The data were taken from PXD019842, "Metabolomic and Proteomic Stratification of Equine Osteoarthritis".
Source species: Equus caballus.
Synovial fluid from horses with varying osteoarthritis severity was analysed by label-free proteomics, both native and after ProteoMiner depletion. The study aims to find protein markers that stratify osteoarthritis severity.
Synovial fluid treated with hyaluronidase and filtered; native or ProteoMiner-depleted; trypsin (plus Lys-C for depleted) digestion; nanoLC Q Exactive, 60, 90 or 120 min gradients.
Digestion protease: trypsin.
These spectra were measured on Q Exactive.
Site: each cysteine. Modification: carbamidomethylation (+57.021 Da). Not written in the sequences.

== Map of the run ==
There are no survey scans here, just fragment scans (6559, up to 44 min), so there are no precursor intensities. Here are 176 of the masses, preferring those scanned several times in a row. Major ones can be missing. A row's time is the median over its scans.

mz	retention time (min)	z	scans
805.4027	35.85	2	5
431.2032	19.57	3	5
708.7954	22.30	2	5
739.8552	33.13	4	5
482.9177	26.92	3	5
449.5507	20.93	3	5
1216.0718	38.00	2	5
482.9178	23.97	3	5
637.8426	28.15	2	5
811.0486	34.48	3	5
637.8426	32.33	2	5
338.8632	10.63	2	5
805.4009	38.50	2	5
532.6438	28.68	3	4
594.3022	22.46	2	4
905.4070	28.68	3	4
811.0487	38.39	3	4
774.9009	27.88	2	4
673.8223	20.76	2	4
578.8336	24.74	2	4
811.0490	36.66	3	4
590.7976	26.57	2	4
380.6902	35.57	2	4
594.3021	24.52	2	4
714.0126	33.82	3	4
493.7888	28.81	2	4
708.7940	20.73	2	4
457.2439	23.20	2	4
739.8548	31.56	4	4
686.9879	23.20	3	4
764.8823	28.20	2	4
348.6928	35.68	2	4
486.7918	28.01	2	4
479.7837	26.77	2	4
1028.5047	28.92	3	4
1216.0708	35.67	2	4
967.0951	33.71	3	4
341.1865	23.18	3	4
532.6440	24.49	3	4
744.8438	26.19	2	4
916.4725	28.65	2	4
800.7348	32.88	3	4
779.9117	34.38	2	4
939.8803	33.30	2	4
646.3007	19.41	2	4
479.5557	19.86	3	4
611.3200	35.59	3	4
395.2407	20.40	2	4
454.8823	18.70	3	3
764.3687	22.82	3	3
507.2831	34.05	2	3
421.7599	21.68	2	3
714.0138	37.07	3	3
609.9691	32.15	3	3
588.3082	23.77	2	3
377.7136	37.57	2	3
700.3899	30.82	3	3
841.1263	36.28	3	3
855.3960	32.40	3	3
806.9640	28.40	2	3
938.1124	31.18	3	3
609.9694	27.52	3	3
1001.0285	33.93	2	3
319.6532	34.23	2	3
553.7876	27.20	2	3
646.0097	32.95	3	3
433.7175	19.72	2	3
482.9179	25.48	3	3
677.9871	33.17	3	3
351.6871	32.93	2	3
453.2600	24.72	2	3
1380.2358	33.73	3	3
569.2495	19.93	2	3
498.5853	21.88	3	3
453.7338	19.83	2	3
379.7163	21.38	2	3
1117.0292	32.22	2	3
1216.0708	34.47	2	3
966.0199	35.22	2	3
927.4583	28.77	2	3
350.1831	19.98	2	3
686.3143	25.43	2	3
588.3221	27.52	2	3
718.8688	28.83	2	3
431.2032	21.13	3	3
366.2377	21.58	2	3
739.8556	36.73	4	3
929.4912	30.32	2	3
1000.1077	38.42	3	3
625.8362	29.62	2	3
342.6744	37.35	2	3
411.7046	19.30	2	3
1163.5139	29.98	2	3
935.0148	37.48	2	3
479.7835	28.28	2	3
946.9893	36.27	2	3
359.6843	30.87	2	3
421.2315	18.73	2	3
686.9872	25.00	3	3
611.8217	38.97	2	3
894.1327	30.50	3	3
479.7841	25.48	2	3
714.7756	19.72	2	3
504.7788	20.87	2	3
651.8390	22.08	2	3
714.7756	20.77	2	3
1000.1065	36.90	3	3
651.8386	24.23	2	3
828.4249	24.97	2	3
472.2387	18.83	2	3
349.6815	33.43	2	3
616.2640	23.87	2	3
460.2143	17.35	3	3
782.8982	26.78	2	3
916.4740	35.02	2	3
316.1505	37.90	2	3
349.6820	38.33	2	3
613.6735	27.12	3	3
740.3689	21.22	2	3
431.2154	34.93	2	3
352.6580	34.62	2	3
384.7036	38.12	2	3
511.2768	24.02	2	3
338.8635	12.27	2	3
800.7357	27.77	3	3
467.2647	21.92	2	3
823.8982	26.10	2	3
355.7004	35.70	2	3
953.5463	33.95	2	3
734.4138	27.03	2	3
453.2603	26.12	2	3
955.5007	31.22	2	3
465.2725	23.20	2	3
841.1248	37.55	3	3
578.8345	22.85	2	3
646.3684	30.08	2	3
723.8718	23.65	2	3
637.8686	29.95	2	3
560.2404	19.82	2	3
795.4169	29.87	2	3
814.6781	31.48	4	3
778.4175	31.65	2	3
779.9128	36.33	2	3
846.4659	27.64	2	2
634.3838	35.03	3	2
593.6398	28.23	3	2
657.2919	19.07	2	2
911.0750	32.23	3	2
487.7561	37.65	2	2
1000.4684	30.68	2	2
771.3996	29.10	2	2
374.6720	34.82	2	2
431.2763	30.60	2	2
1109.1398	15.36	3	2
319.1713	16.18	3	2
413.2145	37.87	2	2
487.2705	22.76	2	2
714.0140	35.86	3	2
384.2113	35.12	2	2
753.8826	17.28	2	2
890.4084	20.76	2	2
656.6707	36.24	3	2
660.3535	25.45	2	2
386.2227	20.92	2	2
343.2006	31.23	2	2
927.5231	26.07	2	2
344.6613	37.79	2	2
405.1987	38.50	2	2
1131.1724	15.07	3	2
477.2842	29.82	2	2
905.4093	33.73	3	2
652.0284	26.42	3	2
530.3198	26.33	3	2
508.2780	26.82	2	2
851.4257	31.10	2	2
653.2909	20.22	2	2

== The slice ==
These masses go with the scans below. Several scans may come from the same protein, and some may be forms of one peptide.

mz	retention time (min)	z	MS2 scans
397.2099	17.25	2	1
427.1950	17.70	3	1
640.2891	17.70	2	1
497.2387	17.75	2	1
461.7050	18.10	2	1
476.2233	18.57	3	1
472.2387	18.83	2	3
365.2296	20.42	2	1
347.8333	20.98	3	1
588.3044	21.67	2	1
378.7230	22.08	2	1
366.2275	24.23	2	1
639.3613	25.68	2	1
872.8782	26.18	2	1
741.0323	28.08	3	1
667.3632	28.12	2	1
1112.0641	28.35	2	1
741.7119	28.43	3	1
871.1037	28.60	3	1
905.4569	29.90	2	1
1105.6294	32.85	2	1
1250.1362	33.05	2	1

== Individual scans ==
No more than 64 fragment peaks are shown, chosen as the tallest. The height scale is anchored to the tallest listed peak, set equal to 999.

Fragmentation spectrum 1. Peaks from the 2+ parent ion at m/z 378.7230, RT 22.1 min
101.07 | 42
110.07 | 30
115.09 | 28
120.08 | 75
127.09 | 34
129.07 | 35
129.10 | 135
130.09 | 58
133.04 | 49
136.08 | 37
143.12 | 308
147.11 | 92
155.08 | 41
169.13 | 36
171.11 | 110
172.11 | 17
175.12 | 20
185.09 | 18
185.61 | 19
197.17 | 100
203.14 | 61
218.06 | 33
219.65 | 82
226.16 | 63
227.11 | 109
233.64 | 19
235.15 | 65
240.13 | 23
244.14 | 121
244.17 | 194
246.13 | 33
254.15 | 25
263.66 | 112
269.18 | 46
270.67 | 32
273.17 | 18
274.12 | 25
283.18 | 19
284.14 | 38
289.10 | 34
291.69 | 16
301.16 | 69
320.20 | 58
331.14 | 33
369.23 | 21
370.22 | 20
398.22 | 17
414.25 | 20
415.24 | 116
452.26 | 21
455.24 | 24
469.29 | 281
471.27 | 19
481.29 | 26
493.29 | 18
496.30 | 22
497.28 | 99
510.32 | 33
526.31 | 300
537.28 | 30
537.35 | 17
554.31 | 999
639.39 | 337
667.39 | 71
Fragment annotation: {"y2": 203.14, "b2-NH3": 227.11, "b2": 244.14, "internal GPV": 254.15, "a3": 273.17, "b3-NH3": 284.14, "b3": 301.16, "a4": 370.22, "b4": 398.22, "a5": 469.29, "b5": 497.28, "a6": 526.31, "b6-NH3": 537.28, "b6": 554.31, "a7": 639.39, "b7": 667.39}
Sequence: SRGPVGLA, probability 0.98
Source protein: C4a anaphylatoxin (LOC100059239, A0A9L0R7H5)

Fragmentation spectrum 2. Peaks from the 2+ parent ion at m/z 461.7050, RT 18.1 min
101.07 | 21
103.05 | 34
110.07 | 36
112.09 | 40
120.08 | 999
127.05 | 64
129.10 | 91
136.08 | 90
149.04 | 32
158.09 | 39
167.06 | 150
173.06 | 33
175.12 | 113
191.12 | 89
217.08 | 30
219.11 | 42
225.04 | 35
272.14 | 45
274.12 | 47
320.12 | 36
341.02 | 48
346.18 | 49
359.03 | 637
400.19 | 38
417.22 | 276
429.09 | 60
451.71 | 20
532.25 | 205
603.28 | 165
Fragment annotation: {"imm(R-NH3)": 112.09, "imm(F)": 120.08, "y1-NH3": 158.09, "b2": 173.06, "y1": 175.12, "internal FA-CO": 191.12, "internal FA": 219.11, "y2-NH3": 272.14, "b3": 320.12, "y3": 346.18, "y4-NH3": 400.19, "y4": 417.22, "y5": 532.25, "y6": 603.28}
Sequence: GDFADAGNR, probability 0.99
Source protein: Fibrinogen alpha chain (FGA, A0A3Q2HTG2)

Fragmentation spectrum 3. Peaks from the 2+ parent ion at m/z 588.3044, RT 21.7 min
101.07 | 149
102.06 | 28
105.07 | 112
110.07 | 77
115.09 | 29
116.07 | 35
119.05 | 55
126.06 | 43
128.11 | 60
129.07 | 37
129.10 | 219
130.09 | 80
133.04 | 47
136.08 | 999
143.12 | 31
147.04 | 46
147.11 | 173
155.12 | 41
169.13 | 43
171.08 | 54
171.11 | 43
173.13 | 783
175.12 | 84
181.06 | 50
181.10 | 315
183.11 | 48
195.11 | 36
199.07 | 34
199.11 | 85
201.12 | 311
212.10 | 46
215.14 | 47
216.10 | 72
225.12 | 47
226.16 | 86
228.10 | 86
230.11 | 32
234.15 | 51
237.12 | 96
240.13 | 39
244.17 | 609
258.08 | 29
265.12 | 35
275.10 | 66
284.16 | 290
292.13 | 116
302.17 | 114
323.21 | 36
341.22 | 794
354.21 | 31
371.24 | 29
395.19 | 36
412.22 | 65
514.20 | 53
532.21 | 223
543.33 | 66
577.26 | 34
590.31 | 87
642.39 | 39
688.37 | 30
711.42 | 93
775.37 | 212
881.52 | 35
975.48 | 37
Fragment annotation: {"y1-H2O": 129.10, "y1-NH3": 130.09, "y1": 147.11, "a2": 173.13, "b2-H2O": 183.11, "b2": 201.12, "y2-H2O": 226.16, "y2": 244.17, "b3-H2O": 284.16, "b3": 302.17, "internal PTMSD": 532.21, "y5": 577.26, "y7": 775.37, "y9": 975.48}
Sequence: TVTVPTMSDPK, probability 0.99
Source protein: Serpin family F member 1 (SERPINF1, A0A9L0TIY3)

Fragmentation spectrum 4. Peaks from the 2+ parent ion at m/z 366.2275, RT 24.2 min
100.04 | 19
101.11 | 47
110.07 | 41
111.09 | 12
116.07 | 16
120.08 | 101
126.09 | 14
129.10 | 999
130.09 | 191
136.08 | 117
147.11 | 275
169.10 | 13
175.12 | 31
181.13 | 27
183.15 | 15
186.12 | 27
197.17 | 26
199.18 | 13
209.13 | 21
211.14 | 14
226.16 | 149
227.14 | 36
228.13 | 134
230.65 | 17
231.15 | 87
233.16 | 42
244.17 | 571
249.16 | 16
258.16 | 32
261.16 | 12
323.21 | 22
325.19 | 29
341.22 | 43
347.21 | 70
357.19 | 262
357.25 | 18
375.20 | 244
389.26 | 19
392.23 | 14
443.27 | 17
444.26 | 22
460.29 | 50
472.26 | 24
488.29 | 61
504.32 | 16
Fragment annotation: {"imm(K)": 101.11, "imm(F)": 120.08, "y1-H2O": 129.10, "y1-NH3": 130.09, "y1": 147.11, "internal LP-CO": 183.15, "internal LP": 211.14, "y2-H2O": 226.16, "y2-NH3": 227.14, "b3": 228.13, "internal LF-CO": 233.16, "y2": 244.17, "internal LF": 261.16, "a4": 347.21, "b4-H2O": 357.19, "y3": 357.25, "b4": 375.20, "a5": 460.29, "b5": 488.29, "y4": 504.32}
Sequence: GGLFLPK, probability 0.90
Source protein: Joining chain of multimeric IgA and IgM (A0A9L0RV55)

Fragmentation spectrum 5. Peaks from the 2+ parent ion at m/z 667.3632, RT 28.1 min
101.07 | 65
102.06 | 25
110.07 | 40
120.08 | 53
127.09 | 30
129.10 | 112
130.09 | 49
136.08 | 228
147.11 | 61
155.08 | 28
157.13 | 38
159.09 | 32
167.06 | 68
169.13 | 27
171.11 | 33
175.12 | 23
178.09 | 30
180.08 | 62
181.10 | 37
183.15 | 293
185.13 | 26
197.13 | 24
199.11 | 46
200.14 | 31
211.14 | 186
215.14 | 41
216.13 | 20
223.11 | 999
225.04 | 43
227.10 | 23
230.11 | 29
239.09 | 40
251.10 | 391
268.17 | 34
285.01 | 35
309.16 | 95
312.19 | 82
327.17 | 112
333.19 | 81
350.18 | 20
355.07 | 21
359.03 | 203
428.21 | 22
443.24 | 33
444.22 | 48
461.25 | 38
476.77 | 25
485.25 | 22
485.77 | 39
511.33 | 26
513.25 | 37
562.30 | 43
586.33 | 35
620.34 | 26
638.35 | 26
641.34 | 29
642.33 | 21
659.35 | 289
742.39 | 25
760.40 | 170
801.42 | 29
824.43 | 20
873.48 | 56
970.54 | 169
Fragment annotation: no ion series assigned
Sequence: unassigned

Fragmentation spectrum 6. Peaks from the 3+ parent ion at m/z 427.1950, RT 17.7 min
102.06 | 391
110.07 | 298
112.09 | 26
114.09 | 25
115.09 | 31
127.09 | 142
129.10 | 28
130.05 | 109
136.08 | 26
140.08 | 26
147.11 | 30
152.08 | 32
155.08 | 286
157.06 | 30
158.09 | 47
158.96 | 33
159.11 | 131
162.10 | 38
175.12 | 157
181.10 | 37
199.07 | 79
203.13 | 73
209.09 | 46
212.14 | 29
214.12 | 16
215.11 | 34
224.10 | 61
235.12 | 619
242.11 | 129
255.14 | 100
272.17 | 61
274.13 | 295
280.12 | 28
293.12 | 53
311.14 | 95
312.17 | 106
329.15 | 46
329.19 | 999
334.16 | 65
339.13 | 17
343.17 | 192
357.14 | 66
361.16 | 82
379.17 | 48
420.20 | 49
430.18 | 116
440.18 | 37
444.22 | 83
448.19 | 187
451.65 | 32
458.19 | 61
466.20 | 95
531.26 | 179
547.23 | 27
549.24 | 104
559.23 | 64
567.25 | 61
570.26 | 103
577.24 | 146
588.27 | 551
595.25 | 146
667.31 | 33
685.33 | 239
Fragment annotation: {"imm(E)": 102.06, "imm(H)": 110.07, "imm(R-NH3)": 112.09, "internal PG-CO": 127.09, "internal PG": 155.08, "y1-NH3": 158.09, "y1": 175.12, "internal PGS-H2O": 224.10, "b2": 235.12, "internal PGS": 242.11, "y2-NH3": 255.14, "y2": 272.17, "b3-H2O": 274.13, "y3-NH3": 312.17, "internal PGSS": 329.15, "y3": 329.19, "y7-H2O²⁺": 334.16, "y7²⁺": 343.17, "internal PGSD": 357.14, "b4-H2O": 361.16, "b4": 379.17, "y4": 444.22, "b5-H2O": 448.19, "internal PGSSE": 458.19, "b5": 466.20, "y5": 531.26, "a6": 567.25, "y6-H2O": 570.26, "b6-H2O": 577.24, "y6": 588.27, "b6": 595.25, "y7-H2O": 667.31, "y7": 685.33}
Sequence: HPGSSEPGSDGPR, probability 0.99
Source protein: Fibrinogen alpha chain (FGA, A0A3Q2HTG2)

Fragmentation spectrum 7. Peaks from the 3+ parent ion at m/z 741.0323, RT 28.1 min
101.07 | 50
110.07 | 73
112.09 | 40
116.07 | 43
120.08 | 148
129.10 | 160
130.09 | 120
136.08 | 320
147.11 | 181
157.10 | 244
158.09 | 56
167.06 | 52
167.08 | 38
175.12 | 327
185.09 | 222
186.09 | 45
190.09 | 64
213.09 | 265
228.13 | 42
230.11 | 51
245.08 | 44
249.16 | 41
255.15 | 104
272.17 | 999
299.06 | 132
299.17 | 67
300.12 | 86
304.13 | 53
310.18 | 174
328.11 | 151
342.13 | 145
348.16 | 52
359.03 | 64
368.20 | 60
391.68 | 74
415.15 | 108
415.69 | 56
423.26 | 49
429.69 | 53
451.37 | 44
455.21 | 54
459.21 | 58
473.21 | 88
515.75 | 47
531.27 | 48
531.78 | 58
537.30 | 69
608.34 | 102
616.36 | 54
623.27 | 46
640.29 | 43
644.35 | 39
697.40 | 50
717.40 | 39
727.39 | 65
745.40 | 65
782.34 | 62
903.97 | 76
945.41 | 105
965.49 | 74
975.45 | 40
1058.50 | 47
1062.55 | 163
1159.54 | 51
Fragment annotation: {"imm(R-NH3)": 112.09, "y1-H2O": 129.10, "y1-NH3": 130.09, "imm(Y)": 136.08, "y1": 147.11, "a2": 157.10, "b2-H2O": 167.08, "b2": 185.09, "internal LAN": 299.17, "b3": 300.12, "y2": 310.18, "internal PDD": 328.11, "internal PDE": 342.13, "internal PNR": 368.20, "b7²⁺": 391.68, "b4": 415.15, "y3": 423.26, "internal PDEL": 455.21, "b8²⁺": 473.21, "internal PNRY": 531.27, "y9²⁺": 531.78, "y4": 537.30, "y5": 608.34, "internal PDELAN": 640.29, "internal PNRYI": 644.35, "internal PNRYIT": 745.40, "b7": 782.34, "y15²⁺": 903.97, "b8": 945.41, "y8": 965.49, "b9": 1058.50, "y9": 1062.55, "b10": 1159.54}
Sequence: SPDDPNRYITPDELANLYK, probability 0.99
Source protein: phosphopyruvate hydratase (ENO1, A0A3Q2IEM4)

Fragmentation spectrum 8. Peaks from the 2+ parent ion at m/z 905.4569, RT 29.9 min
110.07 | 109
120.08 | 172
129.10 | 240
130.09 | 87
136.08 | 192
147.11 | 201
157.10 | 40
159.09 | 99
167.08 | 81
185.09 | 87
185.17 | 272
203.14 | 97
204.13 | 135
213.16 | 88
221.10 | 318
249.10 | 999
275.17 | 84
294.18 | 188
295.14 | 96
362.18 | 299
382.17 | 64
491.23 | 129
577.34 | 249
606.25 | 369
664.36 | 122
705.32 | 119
Fragment annotation: {"imm(H)": 110.07, "imm(F)": 120.08, "y1-H2O": 129.10, "y1-NH3": 130.09, "y1": 147.11, "internal SP-CO": 157.10, "internal SP-H2O": 167.08, "internal SP": 185.09, "a2": 221.10, "b2": 249.10, "y2": 294.18, "b3": 362.18, "b4": 491.23, "y5": 577.34, "b5": 606.25, "y6": 664.36, "b6": 705.32}
Sequence: (pyro)-QHLEDVEQALSPSVFK, probability 0.99
Source protein: Serpin family G member 1 (SERPING1, F7CZW9)

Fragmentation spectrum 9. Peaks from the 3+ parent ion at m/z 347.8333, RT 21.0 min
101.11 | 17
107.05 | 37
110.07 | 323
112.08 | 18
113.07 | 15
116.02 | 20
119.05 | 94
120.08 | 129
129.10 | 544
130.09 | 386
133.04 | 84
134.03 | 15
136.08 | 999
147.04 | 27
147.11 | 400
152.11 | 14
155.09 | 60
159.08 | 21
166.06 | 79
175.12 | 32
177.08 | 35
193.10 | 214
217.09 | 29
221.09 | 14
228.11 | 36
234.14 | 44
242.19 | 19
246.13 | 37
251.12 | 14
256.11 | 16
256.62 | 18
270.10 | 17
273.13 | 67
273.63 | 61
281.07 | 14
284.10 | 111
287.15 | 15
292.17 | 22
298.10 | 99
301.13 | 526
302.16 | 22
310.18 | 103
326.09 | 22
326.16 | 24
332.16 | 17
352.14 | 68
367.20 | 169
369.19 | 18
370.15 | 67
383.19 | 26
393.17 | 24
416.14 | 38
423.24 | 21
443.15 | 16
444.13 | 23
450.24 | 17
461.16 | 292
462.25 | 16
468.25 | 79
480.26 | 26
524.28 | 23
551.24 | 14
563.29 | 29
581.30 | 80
Fragment annotation: {"imm(K)": 101.11, "imm(H)": 110.07, "y1-H2O": 129.10, "y1-NH3": 130.09, "imm(C(cam))": 133.04, "imm(Y)": 136.08, "y1": 147.11, "internal TG": 159.08, "internal GY-CO": 193.10, "internal GY": 221.09, "internal HC-CO": 270.10, "a2": 273.13, "y2-H2O": 292.17, "internal HC": 298.10, "b2": 301.13, "y2": 310.18, "y3": 367.20, "b3-H2O": 443.15, "y4-H2O": 450.24, "b3": 461.16, "y4": 468.25}
Sequence: YHCLTGYK, probability 0.99
Source protein: Complement component 4 binding protein alpha (C4BPA, A0A3Q2HVB6)

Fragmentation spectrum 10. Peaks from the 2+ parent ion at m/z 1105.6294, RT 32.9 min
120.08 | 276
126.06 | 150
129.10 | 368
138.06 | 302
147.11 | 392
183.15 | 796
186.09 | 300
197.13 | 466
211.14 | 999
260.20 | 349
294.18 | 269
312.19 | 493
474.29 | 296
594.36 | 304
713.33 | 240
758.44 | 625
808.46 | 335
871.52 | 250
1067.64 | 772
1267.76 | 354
Fragment annotation: {"y1-H2O": 129.10, "y1": 147.11, "a2": 183.15, "internal GQ": 186.09, "internal PV": 197.13, "b2": 211.14, "y2": 260.20, "internal PIT-H2O": 294.18, "internal PIT": 312.19, "y4": 474.29, "internal PVIGQV": 594.36, "y7": 758.44, "y8": 871.52, "y10": 1067.64, "y12": 1267.76}
Sequence: IPITCTASVSLPVIGQVVDLK, probability 0.85 or anything else, probability 0.15
Source protein: BPI fold containing family A member 2 (BPIFA2, F7DU87)

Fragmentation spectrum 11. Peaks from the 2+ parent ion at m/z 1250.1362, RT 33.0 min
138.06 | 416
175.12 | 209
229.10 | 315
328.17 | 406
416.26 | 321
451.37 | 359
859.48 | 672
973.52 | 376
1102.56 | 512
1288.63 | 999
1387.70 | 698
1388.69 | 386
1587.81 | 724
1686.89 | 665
Fragment annotation: {"y1": 175.12, "internal PM": 229.10, "internal PMV": 328.17, "y4": 416.26, "y8": 859.48, "y9": 973.52, "y10": 1102.56, "y12": 1288.63, "y13": 1387.70, "y15": 1587.81, "y16": 1686.89}
Sequence: VSNGAGPMVVSLVADENPFAQGALR, probability 0.90
Source protein: Gelsolin (GSN, Q28372)

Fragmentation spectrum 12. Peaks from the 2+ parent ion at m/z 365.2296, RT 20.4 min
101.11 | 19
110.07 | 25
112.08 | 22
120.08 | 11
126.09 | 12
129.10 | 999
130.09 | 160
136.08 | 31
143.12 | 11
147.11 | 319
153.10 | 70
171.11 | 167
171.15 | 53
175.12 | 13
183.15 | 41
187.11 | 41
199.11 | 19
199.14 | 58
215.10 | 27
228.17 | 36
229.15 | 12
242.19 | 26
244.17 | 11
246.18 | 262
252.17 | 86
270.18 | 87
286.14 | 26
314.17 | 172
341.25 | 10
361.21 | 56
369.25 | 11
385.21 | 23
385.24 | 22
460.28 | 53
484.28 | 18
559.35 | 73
Fragment annotation: {"imm(K)": 101.11, "y1-H2O": 129.10, "y1-NH3": 130.09, "a2": 143.12, "y1": 147.11, "b2-H2O": 153.10, "b2": 171.11, "internal VV-CO": 171.15, "internal VD-CO": 187.11, "internal VV": 199.14, "internal VD": 215.10, "y2-H2O": 228.17, "y2-NH3": 229.15, "a3": 242.19, "y2": 246.18, "b3-H2O": 252.17, "b3": 270.18, "internal VVD": 314.17, "a4": 341.25, "y3": 361.21, "b4": 369.25, "y4": 460.28, "b5": 484.28, "y5": 559.35}
Sequence: AVVVDVK, probability 0.99
Source protein: Zinc finger ZZ-type and EF-hand domain containing 1 (ZZEF1, A0A9L0T9Z2)

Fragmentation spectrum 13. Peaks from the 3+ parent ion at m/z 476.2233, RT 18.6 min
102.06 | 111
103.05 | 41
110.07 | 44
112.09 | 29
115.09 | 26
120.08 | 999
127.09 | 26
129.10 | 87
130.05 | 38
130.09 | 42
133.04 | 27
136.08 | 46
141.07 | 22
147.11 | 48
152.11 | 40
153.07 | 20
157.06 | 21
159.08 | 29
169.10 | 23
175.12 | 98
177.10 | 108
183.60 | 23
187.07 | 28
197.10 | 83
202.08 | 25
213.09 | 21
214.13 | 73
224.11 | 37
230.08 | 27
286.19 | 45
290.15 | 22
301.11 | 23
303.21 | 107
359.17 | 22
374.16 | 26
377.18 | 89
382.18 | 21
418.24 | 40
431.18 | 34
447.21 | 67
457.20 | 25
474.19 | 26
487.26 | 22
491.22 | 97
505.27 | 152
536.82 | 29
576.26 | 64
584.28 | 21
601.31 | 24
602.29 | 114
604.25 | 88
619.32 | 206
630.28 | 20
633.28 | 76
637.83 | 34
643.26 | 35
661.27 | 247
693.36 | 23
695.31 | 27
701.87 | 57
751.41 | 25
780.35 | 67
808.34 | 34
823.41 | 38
Fragment annotation: {"imm(E)": 102.06, "imm(R-NH3)": 112.09, "imm(F)": 120.08, "y1-H2O": 129.10, "y1-NH3": 130.09, "imm(C(cam))": 133.04, "y1": 147.11, "y2²⁺": 152.11, "internal EG-CO": 159.08, "internal EG": 187.07, "b2-NH3": 197.10, "internal NS": 202.08, "b2": 214.13, "y2-NH3": 286.19, "y2": 303.21, "internal SDR": 359.17, "b3": 374.16, "y3": 418.24, "b4-H2O": 457.20, "y4-H2O": 487.26, "y4": 505.27, "a5": 576.26, "y5-H2O": 601.31, "y5-NH3": 602.29, "b5": 604.25, "y5": 619.32, "a6": 633.28, "b6-H2O": 643.26, "b6": 661.27, "a7": 780.35, "b7": 808.34, "y7": 823.41}
Sequence: GRCTEGFNSDRK, probability 0.99
Source protein: Vitronectin (VTN, F6V881)

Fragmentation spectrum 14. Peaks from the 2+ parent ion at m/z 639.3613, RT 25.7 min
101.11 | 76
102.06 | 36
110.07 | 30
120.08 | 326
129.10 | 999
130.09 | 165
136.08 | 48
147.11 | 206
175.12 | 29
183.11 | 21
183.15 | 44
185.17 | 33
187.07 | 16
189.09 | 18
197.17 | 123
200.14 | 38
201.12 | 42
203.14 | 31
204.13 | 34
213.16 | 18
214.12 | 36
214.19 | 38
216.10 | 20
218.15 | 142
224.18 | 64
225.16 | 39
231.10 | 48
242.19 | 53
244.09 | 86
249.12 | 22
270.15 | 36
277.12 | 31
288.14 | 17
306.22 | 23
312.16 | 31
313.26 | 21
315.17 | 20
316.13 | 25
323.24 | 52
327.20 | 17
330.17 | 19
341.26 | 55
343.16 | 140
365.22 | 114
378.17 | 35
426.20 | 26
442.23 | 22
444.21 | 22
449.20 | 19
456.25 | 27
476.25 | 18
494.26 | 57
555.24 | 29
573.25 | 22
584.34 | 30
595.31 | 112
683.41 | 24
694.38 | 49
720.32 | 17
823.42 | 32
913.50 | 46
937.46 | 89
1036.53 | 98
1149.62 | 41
Fragment annotation: {"a1": 101.11, "imm(E)": 102.06, "imm(F)": 120.08, "y1-H2O": 129.10, "y1-NH3": 130.09, "y1": 147.11, "internal LV-CO": 185.17, "y2-H2O": 200.14, "y2-NH3": 201.12, "internal LV": 213.16, "internal VN": 214.12, "a2": 214.19, "internal NE-CO": 216.10, "y2": 218.15, "b2-H2O": 224.18, "b2-NH3": 225.16, "internal TE": 231.10, "b2": 242.19, "internal NE": 244.09, "internal EF-CO": 249.12, "internal EF": 277.12, "internal EVT-H2O": 312.16, "a3": 313.26, "b3-H2O": 323.24, "internal LVN": 327.20, "internal EVT": 330.17, "b3": 341.26, "internal VNE": 343.16, "y3": 365.22, "internal TEF": 378.17, "internal VNEV": 442.23, "internal NEVT": 444.21, "internal TEFA": 449.20, "internal LVNE": 456.25, "y4-H2O": 476.25, "y4": 494.26, "b5": 584.34, "y5": 595.31, "b6": 683.41, "y6": 694.38, "y7": 823.42, "b8": 913.50, "y8": 937.46, "y9": 1036.53, "y10": 1149.62}
Sequence: KLVNEVTEFAK, probability 0.99
Source protein: Albumin (ALB, P35747)

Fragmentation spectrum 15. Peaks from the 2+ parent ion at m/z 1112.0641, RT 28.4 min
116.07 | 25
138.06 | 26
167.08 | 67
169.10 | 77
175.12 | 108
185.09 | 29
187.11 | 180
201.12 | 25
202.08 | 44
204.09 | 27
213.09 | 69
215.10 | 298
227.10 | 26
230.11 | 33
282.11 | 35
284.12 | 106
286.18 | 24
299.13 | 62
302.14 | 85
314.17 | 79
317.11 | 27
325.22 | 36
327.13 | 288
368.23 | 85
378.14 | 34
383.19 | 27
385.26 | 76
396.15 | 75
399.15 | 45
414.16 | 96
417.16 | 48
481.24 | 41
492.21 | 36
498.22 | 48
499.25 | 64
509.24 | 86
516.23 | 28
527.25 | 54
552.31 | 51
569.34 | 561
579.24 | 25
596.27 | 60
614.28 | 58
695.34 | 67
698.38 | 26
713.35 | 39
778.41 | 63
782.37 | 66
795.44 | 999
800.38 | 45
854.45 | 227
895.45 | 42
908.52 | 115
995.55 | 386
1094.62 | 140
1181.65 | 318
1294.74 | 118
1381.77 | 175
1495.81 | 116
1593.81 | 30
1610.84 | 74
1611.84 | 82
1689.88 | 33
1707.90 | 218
Fragment annotation: {"y1": 175.12, "internal GGDP": 327.13, "internal GDPE": 399.15, "y5-NH3": 596.27, "b18²⁺": 854.45, "b14": 1381.77, "b16": 1495.81, "b17-NH3": 1593.81, "b17": 1610.84, "b17 isotope": 1611.84, "b18-H2O": 1689.88, "b18": 1707.90}
Sequence: FLHVVAGADTKGKGGGDPEDPR, probability 0.90
Source protein: Proline rich transmembrane protein 1B (PRRT1B, A0A9L0RBY3)

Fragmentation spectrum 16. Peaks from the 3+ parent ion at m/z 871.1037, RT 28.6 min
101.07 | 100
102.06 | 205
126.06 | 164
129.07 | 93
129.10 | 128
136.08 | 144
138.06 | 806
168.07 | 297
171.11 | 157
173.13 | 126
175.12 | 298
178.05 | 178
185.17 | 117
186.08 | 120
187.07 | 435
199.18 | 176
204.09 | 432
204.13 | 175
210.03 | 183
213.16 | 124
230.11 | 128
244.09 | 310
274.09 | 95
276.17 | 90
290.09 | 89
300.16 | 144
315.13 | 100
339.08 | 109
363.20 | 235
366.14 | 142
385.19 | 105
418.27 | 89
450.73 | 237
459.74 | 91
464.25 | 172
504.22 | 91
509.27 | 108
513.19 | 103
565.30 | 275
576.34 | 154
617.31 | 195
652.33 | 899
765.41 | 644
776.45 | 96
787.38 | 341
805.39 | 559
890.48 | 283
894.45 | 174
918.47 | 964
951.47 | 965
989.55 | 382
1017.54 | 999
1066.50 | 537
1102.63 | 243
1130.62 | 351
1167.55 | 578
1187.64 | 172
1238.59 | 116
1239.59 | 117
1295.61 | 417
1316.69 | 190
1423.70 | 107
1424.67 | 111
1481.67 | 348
Fragment annotation: {"internal GA-CO": 101.07, "imm(E)": 102.06, "internal GA": 129.07, "internal LG": 171.11, "y1": 175.12, "internal LV-CO": 185.17, "internal GE": 187.07, "internal LV": 213.16, "internal GAT": 230.11, "internal GEG": 244.09, "y2": 276.17, "b5-H2O²⁺": 300.16, "internal GEGA": 315.13, "y3": 363.20, "b8-H2O²⁺": 450.73, "b8²⁺": 459.74, "y4": 464.25, "b4": 504.22, "b9²⁺": 509.27, "y5": 565.30, "b5": 617.31, "y6": 652.33, "y7": 765.41, "b7-H2O": 787.38, "b7": 805.39, "a8": 890.48, "y8": 894.45, "b8": 918.47, "y9": 951.47, "a9": 989.55, "b9": 1017.54, "y10": 1066.50, "a10": 1102.63, "b10": 1130.62, "y11": 1167.55, "b11": 1187.64, "y12": 1238.59, "y12 isotope": 1239.59, "y13": 1295.61, "b12": 1316.69, "y15": 1481.67}
Sequence: DRMTISTLVLGEGATDGEISTTSTR, probability 0.99
Source protein: Protein AMBP (AMBP, A0A5F5PEG5)

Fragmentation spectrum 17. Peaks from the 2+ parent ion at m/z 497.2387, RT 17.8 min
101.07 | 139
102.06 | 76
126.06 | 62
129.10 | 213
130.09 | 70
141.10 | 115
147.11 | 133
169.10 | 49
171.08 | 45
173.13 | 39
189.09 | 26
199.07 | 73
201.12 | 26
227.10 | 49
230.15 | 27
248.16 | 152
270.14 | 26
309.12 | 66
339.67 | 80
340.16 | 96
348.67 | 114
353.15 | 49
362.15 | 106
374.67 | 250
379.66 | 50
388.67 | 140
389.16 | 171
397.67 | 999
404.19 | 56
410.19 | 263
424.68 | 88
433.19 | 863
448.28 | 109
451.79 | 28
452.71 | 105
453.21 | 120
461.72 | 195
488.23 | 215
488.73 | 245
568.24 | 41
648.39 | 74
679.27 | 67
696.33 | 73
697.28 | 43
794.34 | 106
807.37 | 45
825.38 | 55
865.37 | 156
Fragment annotation: no ion series assigned
Sequence: unknown

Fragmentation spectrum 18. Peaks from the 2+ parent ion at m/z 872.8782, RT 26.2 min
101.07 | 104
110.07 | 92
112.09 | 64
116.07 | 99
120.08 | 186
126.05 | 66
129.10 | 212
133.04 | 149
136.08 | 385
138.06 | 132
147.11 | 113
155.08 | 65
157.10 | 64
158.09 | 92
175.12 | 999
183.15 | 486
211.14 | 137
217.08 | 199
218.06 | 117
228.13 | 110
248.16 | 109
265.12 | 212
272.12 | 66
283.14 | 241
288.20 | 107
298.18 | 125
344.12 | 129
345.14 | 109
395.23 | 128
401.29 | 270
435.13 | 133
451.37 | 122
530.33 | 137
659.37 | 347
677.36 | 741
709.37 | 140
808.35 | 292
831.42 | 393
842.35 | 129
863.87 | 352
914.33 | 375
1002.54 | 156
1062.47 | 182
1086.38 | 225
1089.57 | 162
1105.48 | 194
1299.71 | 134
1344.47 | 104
Fragment annotation: {"imm(R-NH3)": 112.09, "imm(C(cam))": 133.04, "imm(Y)": 136.08, "y1-NH3": 158.09, "y1": 175.12, "y2": 288.20, "y3": 401.29, "y4": 530.33, "y5": 659.37, "y7": 831.42, "p-H2O²⁺": 863.87, "b8": 914.33, "b10": 1086.38, "b12": 1344.47}
Sequence: EYCGIPGDGDEELLR with a sodium ion in place of a proton (+21.982 Da); the site is not settled, probability 0.40 or anything else, probability 0.60
Source protein: Protein AMBP (AMBP, A0A5F5PEG5), if the peptide is right

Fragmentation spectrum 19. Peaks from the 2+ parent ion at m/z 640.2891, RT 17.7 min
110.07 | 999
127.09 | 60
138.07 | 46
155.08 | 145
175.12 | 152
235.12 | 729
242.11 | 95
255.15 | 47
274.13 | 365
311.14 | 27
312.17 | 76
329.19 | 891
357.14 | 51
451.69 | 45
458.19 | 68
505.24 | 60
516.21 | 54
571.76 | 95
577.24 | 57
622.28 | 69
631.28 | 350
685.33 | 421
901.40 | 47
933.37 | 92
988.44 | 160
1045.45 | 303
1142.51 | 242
Same neutral mass as scan 6, in a different charge state and at about the same time. Recurring here: that scan's b2, y1, y3 and y7.
Fragment annotation: {"imm(H)": 110.07, "internal PG-CO": 127.09, "internal PG": 155.08, "y1": 175.12, "b2": 235.12, "internal PGS": 242.11, "y2-NH3": 255.15, "b3-H2O": 274.13, "y3-NH3": 312.17, "y3": 329.19, "internal PGSD": 357.14, "internal PGSSE": 458.19, "y12²⁺": 571.76, "b6-H2O": 577.24, "p-H2O²⁺": 631.28, "y7": 685.33, "y9": 901.40, "b10-H2O": 933.37, "y10": 988.44, "y11": 1045.45, "y12": 1142.51}
Sequence: HPGSSEPGSDGPR, probability 0.99
Source protein: Fibrinogen alpha chain (FGA, A0A3Q2HTG2)

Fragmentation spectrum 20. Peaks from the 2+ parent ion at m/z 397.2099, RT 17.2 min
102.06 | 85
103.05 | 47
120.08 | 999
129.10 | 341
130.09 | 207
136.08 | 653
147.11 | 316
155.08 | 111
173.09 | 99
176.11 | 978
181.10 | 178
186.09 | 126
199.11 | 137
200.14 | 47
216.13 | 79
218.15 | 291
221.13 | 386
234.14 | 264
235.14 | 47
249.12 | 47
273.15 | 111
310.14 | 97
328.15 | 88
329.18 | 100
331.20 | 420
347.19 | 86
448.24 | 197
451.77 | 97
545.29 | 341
Fragment annotation: {"imm(E)": 102.06, "imm(F)": 120.08, "y1-H2O": 129.10, "y1-NH3": 130.09, "y1": 147.11, "internal TP-H2O": 181.10, "internal TP": 199.11, "y2-H2O": 200.14, "y2": 218.15, "a2": 221.13, "b2": 249.12, "y5²⁺": 273.15, "internal PTE-H2O": 310.14, "internal PTE": 328.15, "y3-H2O": 329.18, "y3": 347.19, "y4": 448.24, "y5": 545.29}
Sequence: FTPTEAK, probability 0.99
Source protein: Complement component C9 (C9, P48770)

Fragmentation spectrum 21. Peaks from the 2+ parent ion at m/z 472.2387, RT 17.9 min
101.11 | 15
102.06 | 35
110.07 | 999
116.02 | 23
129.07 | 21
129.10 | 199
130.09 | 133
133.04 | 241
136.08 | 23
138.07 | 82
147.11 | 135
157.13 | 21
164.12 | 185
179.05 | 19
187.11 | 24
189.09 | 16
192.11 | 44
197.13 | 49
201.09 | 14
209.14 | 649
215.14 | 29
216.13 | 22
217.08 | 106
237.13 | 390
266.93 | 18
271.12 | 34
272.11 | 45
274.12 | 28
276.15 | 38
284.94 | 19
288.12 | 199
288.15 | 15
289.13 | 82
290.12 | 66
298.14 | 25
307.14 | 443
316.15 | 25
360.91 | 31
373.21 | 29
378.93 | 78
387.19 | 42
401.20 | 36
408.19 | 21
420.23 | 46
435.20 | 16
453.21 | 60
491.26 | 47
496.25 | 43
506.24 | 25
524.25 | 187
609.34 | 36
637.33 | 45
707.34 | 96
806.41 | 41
Fragment annotation: {"imm(K)": 101.11, "imm(E)": 102.06, "imm(H)": 110.07, "y1-H2O": 129.10, "y1-NH3": 130.09, "imm(C(cam))": 133.04, "y1": 147.11, "internal VS": 187.11, "internal SE-CO": 189.09, "internal EA": 201.09, "a2": 209.14, "internal SE": 217.08, "b2": 237.13, "internal IC": 274.12, "internal SEA": 288.12, "y2-H2O": 289.13, "y2-NH3": 290.12, "internal VSE-H2O": 298.14, "y2": 307.14, "internal VSE": 316.15, "internal VSEA": 387.19, "internal SEAI": 401.20, "y3": 420.23, "b4-H2O": 435.20, "b4": 453.21, "y4": 491.26, "a5": 496.25, "b5-H2O": 506.24, "b5": 524.25, "a6": 609.34, "b6": 637.33, "y6": 707.34, "y7": 806.41}
Sequence: HVSEAICK, probability 0.99
Source protein: Apolipoprotein B (APOB, A0A3Q2HRX3)

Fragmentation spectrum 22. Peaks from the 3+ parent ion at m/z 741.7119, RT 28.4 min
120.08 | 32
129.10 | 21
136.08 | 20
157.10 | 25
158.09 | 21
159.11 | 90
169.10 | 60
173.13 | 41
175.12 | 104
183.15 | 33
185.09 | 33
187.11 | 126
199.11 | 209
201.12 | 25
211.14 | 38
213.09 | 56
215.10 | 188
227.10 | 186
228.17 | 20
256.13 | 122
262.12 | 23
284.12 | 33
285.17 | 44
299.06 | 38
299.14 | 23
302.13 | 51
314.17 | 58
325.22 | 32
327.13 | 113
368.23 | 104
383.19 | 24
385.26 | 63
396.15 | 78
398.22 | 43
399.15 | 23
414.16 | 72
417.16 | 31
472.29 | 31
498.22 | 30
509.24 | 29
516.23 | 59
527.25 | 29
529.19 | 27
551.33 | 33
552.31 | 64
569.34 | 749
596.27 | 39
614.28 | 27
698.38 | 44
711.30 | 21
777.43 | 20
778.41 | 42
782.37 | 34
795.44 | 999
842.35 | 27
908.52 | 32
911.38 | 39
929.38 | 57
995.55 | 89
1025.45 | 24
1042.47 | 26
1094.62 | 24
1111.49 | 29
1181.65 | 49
Fragment annotation: {"imm(F)": 120.08, "y1-NH3": 158.09, "y1": 175.12, "y3-H2O²⁺": 185.09, "b3": 398.22, "y4-H2O": 498.22, "y4": 516.23, "y5-NH3": 596.27, "y6-NH3": 711.30, "b8-H2O": 777.43, "b8": 795.44, "y8": 842.35}
Sequence: FLHVVAGADTKGKGGGDPEDPR, probability 0.60 or anything else, probability 0.40
Source protein: Proline rich transmembrane protein 1B (PRRT1B, A0A9L0RBY3), if the peptide is right

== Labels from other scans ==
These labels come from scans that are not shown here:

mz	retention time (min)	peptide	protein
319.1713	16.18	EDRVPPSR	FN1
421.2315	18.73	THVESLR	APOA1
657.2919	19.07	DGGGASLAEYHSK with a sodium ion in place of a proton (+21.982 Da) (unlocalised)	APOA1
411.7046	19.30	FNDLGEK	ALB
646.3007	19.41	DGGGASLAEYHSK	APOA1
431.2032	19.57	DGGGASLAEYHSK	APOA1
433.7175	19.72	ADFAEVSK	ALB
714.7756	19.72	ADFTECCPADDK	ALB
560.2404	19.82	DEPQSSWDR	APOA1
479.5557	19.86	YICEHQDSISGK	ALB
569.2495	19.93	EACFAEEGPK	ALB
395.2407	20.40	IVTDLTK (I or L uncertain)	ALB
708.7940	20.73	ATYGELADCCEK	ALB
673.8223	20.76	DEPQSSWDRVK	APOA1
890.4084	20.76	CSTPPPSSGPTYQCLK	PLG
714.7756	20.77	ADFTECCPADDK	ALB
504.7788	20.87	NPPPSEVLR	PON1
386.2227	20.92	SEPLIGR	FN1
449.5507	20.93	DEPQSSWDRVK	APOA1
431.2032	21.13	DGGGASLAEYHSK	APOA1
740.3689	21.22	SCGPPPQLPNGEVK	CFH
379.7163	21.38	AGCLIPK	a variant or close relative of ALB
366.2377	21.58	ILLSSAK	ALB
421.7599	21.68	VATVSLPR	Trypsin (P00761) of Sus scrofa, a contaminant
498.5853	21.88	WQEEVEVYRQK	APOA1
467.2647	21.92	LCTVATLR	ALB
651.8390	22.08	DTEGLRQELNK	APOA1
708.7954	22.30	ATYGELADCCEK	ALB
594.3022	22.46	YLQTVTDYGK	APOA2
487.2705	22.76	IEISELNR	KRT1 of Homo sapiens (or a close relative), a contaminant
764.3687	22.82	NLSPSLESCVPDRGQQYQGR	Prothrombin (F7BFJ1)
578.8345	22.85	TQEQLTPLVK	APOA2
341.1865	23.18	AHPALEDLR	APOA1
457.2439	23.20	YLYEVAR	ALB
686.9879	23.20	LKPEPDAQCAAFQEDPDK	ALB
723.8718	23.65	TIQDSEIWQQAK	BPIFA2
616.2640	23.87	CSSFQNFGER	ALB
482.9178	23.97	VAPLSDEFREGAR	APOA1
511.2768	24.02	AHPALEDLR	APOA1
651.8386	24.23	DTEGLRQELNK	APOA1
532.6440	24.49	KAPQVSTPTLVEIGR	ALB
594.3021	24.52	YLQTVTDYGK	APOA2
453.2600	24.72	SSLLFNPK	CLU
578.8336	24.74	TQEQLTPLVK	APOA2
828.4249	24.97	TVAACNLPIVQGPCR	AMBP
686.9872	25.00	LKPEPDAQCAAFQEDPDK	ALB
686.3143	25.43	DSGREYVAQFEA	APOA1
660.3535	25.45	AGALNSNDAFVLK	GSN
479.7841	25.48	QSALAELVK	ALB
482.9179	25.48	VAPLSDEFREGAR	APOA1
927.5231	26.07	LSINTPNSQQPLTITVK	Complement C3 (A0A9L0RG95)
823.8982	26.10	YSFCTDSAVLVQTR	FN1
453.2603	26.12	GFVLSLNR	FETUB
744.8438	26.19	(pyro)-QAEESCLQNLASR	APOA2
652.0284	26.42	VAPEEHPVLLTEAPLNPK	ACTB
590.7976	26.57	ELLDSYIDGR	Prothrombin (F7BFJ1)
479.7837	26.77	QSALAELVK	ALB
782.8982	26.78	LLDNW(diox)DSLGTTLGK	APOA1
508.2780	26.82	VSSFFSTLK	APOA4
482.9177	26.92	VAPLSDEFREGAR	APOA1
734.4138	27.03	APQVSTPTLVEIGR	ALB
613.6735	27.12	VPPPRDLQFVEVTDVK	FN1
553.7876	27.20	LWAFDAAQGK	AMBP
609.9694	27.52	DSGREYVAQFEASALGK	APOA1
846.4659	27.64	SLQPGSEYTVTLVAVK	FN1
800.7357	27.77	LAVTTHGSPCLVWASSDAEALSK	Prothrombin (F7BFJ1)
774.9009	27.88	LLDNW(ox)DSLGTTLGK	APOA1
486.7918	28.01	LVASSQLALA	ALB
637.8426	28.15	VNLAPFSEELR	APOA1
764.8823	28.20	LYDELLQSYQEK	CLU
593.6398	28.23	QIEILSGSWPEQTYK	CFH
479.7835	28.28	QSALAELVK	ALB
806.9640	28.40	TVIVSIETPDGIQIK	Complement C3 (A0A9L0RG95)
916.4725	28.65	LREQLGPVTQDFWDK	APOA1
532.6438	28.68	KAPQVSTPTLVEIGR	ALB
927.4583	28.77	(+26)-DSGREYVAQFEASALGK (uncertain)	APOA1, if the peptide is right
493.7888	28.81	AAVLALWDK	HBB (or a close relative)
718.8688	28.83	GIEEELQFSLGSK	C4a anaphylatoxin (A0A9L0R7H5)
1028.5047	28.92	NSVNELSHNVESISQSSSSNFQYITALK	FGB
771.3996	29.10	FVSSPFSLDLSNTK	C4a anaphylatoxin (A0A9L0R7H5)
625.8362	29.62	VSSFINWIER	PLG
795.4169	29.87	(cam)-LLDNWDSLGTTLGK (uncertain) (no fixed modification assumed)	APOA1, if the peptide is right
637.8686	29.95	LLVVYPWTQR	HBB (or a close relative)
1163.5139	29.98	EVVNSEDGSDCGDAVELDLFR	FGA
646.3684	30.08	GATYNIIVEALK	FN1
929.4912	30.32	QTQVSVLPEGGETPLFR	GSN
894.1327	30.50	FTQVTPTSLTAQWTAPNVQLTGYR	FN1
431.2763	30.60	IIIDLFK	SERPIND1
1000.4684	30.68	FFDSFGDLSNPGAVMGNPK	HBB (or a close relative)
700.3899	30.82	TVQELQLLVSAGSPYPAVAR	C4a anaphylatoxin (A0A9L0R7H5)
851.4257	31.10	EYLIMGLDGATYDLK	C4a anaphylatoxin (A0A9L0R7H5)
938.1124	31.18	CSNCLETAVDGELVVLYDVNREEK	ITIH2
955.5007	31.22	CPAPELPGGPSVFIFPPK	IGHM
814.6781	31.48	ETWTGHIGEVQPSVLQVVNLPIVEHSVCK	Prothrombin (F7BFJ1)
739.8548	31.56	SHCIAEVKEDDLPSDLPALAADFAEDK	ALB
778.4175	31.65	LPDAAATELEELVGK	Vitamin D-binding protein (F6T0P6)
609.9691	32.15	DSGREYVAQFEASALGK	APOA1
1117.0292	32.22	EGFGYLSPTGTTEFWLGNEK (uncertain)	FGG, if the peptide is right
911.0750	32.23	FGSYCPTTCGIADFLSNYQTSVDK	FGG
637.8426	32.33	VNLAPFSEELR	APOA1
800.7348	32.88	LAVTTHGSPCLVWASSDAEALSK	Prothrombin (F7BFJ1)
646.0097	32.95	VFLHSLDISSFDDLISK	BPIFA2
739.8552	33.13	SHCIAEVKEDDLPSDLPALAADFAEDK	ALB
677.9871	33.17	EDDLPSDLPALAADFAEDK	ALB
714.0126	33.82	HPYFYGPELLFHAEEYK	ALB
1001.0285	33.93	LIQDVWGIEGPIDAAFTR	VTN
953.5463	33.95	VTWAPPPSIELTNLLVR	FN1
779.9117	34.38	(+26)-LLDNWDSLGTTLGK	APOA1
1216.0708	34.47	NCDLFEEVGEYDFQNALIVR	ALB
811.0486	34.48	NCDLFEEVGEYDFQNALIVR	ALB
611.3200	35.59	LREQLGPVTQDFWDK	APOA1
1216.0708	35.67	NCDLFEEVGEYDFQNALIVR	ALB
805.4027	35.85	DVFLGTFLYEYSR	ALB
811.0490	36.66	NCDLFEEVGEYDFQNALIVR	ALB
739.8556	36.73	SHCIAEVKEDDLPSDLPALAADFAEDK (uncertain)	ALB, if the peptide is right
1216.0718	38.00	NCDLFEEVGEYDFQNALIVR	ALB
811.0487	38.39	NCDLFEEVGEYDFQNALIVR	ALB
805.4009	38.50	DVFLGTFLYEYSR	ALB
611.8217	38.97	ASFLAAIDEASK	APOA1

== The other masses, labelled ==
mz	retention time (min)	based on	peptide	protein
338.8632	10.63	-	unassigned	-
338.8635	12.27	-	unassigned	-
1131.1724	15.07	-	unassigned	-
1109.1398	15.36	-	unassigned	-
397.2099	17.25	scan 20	FTPTEAK	C9
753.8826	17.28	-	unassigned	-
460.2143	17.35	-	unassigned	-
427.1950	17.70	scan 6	HPGSSEPGSDGPR	FGA
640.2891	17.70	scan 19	HPGSSEPGSDGPR	FGA
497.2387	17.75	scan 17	unassigned	-
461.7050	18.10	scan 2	GDFADAGNR	FGA
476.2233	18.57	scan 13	GRCTEGFNSDRK	VTN
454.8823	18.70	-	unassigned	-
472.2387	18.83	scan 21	HVSEAICK	APOB
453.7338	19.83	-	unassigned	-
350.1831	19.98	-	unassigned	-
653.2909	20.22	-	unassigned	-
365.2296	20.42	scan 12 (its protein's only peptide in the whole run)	AVVVDVK	ZZEF1 (rests on one peptide)
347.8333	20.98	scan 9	YHCLTGYK	C4BPA
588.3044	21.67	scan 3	TVTVPTMSDPK	SERPINF1
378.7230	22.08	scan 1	SRGPVGLA	C4a anaphylatoxin (A0A9L0R7H5)
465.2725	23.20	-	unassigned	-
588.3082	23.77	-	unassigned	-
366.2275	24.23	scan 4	GGLFLPK	Joining chain of multimeric IgA and IgM (A0A9L0RV55)
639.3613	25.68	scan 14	KLVNEVTEFAK	ALB
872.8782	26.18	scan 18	EYCGIPGDGDEELLR + a sodium ion in place of a proton (+21.982 Da) (site open) (only a guess)	AMBP, if the peptide is right
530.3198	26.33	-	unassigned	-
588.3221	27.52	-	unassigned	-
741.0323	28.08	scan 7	SPDDPNRYITPDELANLYK	ENO1
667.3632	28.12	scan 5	unassigned	-
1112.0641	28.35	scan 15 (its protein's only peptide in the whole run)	FLHVVAGADTKGKGGGDPEDPR	PRRT1B (rests on one peptide)
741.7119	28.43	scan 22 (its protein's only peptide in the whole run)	FLHVVAGADTKGKGGGDPEDPR (uncertain)	PRRT1B, if the peptide is right (rests on one peptide)
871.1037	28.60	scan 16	DRMTISTLVLGEGATDGEISTTSTR	AMBP
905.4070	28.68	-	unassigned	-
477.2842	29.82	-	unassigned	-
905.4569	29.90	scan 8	(pyro)-QHLEDVEQALSPSVFK	SERPING1
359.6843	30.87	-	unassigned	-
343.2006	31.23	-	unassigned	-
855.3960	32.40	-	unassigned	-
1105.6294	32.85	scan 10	IPITCTASVSLPVIGQVVDLK	BPIFA2
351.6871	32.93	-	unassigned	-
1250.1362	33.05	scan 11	VSNGAGPMVVSLVADENPFAQGALR	GSN
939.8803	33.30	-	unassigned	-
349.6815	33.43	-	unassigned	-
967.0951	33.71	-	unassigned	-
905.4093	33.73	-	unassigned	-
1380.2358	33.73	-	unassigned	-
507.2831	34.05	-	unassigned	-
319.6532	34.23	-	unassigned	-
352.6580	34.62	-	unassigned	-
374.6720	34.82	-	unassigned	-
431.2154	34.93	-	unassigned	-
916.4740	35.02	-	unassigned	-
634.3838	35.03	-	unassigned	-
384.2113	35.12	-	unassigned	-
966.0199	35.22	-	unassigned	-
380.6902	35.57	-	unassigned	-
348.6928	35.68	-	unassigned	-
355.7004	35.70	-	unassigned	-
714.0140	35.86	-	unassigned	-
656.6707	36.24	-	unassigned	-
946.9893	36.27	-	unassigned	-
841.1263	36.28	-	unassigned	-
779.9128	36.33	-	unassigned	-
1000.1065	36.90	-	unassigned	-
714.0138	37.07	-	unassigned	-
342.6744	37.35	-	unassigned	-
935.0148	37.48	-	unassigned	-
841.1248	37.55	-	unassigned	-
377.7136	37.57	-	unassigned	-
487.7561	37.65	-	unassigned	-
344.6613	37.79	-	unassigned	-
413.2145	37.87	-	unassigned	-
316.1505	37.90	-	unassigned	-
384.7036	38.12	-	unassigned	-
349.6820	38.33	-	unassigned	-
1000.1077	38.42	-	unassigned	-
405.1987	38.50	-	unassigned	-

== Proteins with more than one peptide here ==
- Scans 2, 6 and 19: 2 peptides of Fibrinogen alpha chain (FGA, A0A3Q2HTG2). These scans cover residues 112-120 and 412-424 of its 733 residues.